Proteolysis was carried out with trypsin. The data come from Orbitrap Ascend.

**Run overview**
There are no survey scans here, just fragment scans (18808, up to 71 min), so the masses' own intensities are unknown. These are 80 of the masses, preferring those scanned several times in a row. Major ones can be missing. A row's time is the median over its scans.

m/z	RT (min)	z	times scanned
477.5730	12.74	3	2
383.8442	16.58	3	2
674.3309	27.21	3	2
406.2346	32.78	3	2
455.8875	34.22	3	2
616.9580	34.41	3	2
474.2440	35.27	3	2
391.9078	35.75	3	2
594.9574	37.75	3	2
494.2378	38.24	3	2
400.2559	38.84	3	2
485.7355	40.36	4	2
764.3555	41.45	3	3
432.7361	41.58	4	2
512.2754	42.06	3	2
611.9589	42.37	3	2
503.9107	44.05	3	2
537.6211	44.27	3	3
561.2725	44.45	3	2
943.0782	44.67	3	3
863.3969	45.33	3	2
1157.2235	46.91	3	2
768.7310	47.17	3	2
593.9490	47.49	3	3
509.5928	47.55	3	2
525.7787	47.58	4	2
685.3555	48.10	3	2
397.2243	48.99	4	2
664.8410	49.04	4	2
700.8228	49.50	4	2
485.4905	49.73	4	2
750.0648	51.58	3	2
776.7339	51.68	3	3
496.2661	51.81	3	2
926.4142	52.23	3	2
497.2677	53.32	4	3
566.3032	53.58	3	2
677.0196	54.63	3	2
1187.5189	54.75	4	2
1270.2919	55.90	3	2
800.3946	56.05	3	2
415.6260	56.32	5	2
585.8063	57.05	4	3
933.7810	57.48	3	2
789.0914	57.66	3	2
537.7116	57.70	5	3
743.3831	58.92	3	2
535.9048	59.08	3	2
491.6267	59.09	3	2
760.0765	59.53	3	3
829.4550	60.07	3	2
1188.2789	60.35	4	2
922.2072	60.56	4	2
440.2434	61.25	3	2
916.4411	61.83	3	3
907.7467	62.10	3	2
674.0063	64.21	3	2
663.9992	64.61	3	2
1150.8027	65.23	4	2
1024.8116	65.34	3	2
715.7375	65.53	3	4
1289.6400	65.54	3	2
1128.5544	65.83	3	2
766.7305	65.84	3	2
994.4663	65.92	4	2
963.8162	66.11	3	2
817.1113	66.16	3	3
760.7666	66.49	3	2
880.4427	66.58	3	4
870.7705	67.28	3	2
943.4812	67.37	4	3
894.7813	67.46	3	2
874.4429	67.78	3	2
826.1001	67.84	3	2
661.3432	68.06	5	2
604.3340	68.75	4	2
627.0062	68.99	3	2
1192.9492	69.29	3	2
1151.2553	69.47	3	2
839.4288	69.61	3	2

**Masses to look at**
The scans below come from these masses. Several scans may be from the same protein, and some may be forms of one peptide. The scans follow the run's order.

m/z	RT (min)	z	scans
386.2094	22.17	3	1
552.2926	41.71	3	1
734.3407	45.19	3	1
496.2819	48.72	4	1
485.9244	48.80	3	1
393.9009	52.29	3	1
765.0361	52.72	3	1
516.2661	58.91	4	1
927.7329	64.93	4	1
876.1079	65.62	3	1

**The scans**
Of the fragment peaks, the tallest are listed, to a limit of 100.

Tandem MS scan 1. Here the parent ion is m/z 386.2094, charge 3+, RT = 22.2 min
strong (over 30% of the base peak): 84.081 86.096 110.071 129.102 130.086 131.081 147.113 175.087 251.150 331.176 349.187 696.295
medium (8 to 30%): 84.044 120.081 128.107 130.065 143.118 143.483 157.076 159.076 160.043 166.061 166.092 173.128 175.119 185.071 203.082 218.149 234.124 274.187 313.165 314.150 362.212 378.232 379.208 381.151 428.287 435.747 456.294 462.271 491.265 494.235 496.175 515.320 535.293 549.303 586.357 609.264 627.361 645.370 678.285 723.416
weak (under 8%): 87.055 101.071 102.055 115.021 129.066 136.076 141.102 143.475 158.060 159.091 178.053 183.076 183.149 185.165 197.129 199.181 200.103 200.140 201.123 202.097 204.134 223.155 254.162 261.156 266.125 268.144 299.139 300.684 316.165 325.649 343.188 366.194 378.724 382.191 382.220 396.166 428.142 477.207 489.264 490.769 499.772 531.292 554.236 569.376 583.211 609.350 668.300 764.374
Candidate: SAQFHASPIAK
Probability correct: 0.99
Fragment assignments: y1 147.113, y2 218.149, y4 428.287, y5 515.320, y6 586.357, y7 723.416, y7(2+) 362.212, y8(2+) 435.747, y9(2+) 499.772, y10(2+) 535.293, b2 159.076, y1-18 129.102, y1-17 130.086, y2-18 200.140, y2-17 201.123, y9-18(2+) 490.769, y9-17(2+) 491.265, b5-17 554.236, a2 131.081, imm(Q-17) 84.044, imm(K-17) 84.081, imm(L/I) 86.096, imm(Q) 101.071, imm(H) 110.071, imm(F) 120.081

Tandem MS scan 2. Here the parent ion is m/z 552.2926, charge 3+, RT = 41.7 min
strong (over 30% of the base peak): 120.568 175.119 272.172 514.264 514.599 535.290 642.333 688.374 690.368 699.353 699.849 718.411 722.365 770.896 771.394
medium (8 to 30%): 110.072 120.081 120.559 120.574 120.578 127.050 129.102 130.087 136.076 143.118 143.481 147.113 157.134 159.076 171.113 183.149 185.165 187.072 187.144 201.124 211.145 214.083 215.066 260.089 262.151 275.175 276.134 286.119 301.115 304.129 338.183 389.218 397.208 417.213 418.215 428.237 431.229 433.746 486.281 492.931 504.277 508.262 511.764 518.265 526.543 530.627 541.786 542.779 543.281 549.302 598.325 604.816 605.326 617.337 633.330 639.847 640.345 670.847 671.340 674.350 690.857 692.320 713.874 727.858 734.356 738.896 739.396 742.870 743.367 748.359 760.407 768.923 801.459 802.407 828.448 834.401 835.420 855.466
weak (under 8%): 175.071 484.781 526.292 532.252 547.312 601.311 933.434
Candidate: LPTM(+15.99)ITDRYTLASR selected as M+1
Probability correct: 0.90
Fragment assignments: y1 175.119, y2 262.151, y7(2+) 433.746, y9(2+) 541.786, y10(2+) 598.325, y12(2+) 722.365, y13(2+) 770.896, y13(3+) 514.264, b2 211.145, y12-64(2+) 690.368, y13-64(2+) 738.896, a2 183.149, p-64(3+) 530.627, imm(Y) 136.076, y13(3+) iso1 514.599, y13-64(2+) iso1 739.396, y13(2+) iso1 771.394

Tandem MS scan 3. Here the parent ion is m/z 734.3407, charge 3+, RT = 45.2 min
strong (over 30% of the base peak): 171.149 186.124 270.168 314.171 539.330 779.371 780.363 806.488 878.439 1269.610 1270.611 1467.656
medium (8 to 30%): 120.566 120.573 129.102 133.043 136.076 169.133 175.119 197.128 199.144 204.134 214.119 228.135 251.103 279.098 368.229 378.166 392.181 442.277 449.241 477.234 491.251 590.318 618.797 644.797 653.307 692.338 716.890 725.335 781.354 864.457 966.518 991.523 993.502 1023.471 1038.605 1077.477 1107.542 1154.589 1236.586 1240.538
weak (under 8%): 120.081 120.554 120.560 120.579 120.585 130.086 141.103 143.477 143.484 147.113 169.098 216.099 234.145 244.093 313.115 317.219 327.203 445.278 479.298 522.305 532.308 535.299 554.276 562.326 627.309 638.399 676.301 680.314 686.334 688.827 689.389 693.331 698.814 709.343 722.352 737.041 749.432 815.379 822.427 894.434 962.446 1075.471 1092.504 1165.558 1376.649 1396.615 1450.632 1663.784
Candidate: none found

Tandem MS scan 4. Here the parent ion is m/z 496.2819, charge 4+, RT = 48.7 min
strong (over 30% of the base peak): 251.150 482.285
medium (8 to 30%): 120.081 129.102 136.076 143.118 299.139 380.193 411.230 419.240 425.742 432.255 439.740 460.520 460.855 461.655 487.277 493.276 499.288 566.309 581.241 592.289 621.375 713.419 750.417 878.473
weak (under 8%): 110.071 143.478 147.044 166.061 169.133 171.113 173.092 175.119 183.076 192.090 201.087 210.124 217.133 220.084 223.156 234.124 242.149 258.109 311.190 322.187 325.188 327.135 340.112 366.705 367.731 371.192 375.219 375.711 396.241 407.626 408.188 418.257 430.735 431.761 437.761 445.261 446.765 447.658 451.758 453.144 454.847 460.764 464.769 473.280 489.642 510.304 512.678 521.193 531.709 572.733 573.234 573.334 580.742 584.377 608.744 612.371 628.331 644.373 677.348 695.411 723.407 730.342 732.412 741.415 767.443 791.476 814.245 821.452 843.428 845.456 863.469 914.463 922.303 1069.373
Candidate: not identified

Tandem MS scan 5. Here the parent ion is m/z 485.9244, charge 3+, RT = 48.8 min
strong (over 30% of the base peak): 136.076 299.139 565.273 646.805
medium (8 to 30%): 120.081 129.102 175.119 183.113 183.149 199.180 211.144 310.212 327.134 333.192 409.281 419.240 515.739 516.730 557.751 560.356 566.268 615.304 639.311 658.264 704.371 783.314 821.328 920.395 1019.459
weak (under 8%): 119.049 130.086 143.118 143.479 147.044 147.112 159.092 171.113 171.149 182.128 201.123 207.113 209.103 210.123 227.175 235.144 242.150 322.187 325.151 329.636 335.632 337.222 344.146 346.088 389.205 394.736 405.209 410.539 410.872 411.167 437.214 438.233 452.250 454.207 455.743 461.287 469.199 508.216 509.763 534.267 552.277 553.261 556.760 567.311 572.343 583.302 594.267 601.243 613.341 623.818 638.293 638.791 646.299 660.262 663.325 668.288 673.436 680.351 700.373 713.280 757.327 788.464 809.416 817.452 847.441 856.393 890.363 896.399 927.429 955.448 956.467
Candidate: AHIDPLGISFGSNK
Probability correct: 0.99
Fragment assignments: y1 147.112, y4 405.209, y5 552.277, y6 639.311, y8 809.416, b2 209.103, b3 322.187, b4 437.214, b5 534.267, b7 704.371, b8 817.452, y1-18 129.102, y1-17 130.086, imm(F) 120.081

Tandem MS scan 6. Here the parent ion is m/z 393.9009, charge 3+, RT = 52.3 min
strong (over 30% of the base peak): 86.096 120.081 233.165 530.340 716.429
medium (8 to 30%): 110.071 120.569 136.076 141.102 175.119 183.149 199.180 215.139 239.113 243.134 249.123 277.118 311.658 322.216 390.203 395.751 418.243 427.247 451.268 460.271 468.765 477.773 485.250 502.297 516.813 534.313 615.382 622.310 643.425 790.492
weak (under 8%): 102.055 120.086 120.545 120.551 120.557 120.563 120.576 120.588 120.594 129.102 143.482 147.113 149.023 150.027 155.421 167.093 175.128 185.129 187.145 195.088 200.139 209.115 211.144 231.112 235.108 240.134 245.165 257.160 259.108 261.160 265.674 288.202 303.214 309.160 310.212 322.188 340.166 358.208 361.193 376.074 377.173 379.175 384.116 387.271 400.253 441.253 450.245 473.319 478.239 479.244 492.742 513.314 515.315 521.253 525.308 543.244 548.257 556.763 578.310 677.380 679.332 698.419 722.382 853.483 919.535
Candidate: FLEFIGGLKR
Probability correct: 0.99
Fragment assignments: y1 175.119, y2 303.214, y4 473.319, y5 530.340, y5(2+) 265.674, y6 643.425, y6(2+) 322.216, y7 790.492, y7(2+) 395.751, y8 919.535, y8(2+) 460.271, y9(2+) 516.813, b2 261.160, b3 390.203, y3-17(2+) 200.139, y5-17 513.314, y5-17(2+) 257.160, y8-18(2+) 451.268, a2 233.165, int(LE-28) 215.139, int(LE) 243.134, int(EF-28) 249.123, int(EF-18) 259.108, int(EF) 277.118, imm(L/I) 86.096, imm(E) 102.055, imm(F) 120.081

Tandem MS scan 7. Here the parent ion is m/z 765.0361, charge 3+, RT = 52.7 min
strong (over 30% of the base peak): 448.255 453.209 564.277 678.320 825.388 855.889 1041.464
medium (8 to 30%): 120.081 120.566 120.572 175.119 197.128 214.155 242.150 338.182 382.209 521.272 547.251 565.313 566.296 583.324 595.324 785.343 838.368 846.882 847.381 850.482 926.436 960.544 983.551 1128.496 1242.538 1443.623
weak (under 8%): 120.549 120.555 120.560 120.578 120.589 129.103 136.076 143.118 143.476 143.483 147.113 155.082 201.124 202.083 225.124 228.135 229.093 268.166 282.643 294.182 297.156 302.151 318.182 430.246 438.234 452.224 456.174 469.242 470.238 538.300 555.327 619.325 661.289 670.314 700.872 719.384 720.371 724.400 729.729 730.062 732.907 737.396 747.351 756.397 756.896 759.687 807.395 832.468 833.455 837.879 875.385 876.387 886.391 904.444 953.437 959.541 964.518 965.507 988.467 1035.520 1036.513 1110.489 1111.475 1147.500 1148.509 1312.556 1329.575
Candidate: QLGNGLPGLNSNSDTFNPEYR
Probability correct: 0.99
Fragment assignments: y1 175.119, y2 338.182, y4 564.277, y4(2+) 282.643, y5 678.320, y6 825.388, y7 926.436, y8 1041.464, y9 1128.496, y10 1242.538, y11 1329.575, y12 1443.623, y15(2+) 855.889, b2 242.150, b5 470.238, b6 583.324, b8 737.396, b9 850.482, b10 964.518, y4-17 547.251, y5-17 661.289, y9-18 1110.489, y9-17 1111.475, y11-17 1312.556, y15-18(2+) 846.882, y15-17(2+) 847.381, b2-17 225.124, b5-18 452.224, b5-17 453.209, b6-18 565.313, b6-17 566.296, b8-18 719.384, b8-17 720.371, b9-18 832.468, b9-17 833.455, a2 214.155, a6 555.327, int(PG) 155.082, int(NS) 202.083, int(LN) 228.135, int(GNG) 229.093, int(GLP) 268.166, int(NGLP) 382.209, int(PGLNS) 469.242, imm(F) 120.081, imm(Y) 136.076

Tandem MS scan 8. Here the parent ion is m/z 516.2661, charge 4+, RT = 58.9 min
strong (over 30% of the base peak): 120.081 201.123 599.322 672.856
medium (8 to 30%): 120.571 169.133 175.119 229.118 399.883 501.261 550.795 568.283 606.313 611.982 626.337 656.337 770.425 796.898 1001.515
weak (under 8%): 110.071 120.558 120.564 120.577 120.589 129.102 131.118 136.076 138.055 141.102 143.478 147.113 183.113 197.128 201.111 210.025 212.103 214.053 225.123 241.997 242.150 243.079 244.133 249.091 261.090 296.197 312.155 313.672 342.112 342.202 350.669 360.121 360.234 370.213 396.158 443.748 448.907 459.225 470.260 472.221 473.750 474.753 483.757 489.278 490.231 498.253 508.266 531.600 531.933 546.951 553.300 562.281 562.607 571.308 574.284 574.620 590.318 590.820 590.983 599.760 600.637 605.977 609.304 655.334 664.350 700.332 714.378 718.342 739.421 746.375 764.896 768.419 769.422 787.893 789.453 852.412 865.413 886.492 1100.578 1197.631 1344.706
Candidate: DLLQTM(+15.99)FPVDFIHEGKR
Probability correct: 0.99
Fragment assignments: y1 175.119, y3 360.234, y4 489.278, y5 626.337, y5(2+) 313.672, y6 739.421, y6(2+) 370.213, y7 886.492, y7(2+) 443.748, y8 1001.515, y8(2+) 501.261, y9 1100.578, y9(2+) 550.795, y10 1197.631, y10(2+) 599.322, y10(3+) 399.883, y11 1344.706, y11(2+) 672.856, y11(3+) 448.907, y12(2+) 746.375, y13(2+) 796.898, y13(3+) 531.600, y14(3+) 574.284, y15(3+) 611.982, b2 229.118, b3 342.202, b4 470.260, b5 571.308, b6 718.342, b7 865.413, y5-17 609.304, y10-18(2+) 590.318, y12-64(2+) 714.378, y13-64(2+) 764.896, y13-18(2+) 787.893, y14-17(2+) 852.412, b5-18 553.300, b6-18 700.332, a2 201.123, int(PV-28) 169.133, int(PV) 197.128, int(LQ) 242.150, int(TM(+15.99)) 249.091, int(PVD) 312.155, int(TM(+15.99)F) 396.158, int(FPVD) 459.225, int(LQTM(+15.99)) 490.231, imm(H) 110.071, imm(F) 120.081, y13(3+) iso1 531.933, y14(3+) iso1 574.620, y10-18(2+) iso1 590.820

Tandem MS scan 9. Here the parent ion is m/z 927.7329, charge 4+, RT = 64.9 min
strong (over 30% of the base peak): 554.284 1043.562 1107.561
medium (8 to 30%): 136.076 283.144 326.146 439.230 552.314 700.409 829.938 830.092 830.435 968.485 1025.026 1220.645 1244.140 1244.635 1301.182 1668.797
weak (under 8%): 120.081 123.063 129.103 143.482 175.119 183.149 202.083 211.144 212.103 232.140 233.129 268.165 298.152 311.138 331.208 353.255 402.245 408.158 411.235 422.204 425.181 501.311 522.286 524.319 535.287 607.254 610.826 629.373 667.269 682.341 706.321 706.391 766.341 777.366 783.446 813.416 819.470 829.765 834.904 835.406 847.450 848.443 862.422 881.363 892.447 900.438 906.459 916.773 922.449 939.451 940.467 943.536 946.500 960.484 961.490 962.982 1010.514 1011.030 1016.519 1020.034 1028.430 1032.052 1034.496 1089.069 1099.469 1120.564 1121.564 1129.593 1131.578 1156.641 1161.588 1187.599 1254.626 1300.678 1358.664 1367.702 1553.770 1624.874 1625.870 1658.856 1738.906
Candidate: YFNPIGAHPSGLIGEDPLGIPNNLLPYM(+15.99)AQVAVGR selected as M+1
Probability correct: 0.99
Fragment assignments: y1 175.119, y2 232.140, y3 331.208, y4 402.245, y5 501.311, y6 629.373, y7 700.409, y8 847.450, y9 1010.514, y10 1107.561, y10(2+) 554.284, y11 1220.645, y11(2+) 610.826, y15 1658.856, y15(2+) 829.938, b2 311.138, b3 425.181, b8 900.438, b12 1254.626, b13 1367.702, b15 1553.770, b16 1668.797, b16(2+) 834.904, b19(2+) 968.485, b20(2+) 1025.026, b23(2+) 1187.599, b24(2+) 1244.140, b25(2+) 1300.678, y8-64 783.446, y10-64 1043.562, y10-64(2+) 522.286, y11-64 1156.641, y22-18(2+) 1161.588, b3-17 408.158, b20-17(2+) 1016.519, b22-18(2+) 1121.564, a2 283.144, int(PI-28) 183.149, int(PI) 211.144, int(NP) 212.103, int(PIG) 268.165, int(PNN) 326.146, int(IPNN) 439.230, int(PNNLL) 552.314, int(PYM(+15.99)AQ) 607.254, int(PYM(+15.99)AQV) 706.321, imm(F) 120.081, imm(Y) 136.076, y15(2+) iso1 830.435, b16(2+) iso1 835.406, b24(2+) iso1 1244.635, b25(2+) iso1 1301.182

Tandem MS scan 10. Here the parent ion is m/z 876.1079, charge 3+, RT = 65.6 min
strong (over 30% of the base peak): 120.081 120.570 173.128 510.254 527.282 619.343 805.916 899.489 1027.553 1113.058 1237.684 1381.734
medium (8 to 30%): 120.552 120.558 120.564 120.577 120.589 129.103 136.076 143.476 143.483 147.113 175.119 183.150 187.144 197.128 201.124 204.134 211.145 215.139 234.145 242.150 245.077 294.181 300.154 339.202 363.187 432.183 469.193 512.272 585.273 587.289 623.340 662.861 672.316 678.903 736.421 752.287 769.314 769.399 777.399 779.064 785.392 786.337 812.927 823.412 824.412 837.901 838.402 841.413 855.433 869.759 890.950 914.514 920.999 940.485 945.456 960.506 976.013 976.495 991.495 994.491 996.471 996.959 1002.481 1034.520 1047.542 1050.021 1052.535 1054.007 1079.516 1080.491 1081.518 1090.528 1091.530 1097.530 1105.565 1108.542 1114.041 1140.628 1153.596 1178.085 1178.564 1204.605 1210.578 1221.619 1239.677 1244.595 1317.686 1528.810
Candidate: SINNNNEPLTFGSPLQYIIFESK selected as M+1
Probability correct: 0.98
Fragment assignments: y1 147.113, y2 234.145, y3 363.187, y4 510.254, y5 623.340, y6 736.421, y7 899.489, y8 1027.553, y9 1140.628, y10 1237.684, y10(2+) 619.343, y11(2+) 662.861, y12 1381.734, y13 1528.810, b2 201.124, b7 786.337, b9 996.471, b10 1097.530, b11 1244.595, y1-18 129.103, y17-18(2+) 976.013, y21-17(2+) 1204.605, b7-17 769.314, b10-18 1079.516, b10-17 1080.491, a2 173.128, int(PLQ) 339.202, imm(F) 120.081, imm(Y) 136.076

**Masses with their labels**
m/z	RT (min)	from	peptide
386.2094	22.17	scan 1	SAQFHASPIAK
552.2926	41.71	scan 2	LPTM(+15.99)ITDRYTLASR selected as M+1
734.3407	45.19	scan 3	unknown
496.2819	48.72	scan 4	unknown
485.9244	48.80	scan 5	AHIDPLGISFGSNK
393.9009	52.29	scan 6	FLEFIGGLKR
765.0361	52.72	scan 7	QLGNGLPGLNSNSDTFNPEYR
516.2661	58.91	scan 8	DLLQTM(+15.99)FPVDFIHEGKR
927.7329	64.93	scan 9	YFNPIGAHPSGLIGEDPLGIPNNLLPYM(+15.99)AQVAVGR selected as M+1
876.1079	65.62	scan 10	SINNNNEPLTFGSPLQYIIFESK selected as M+1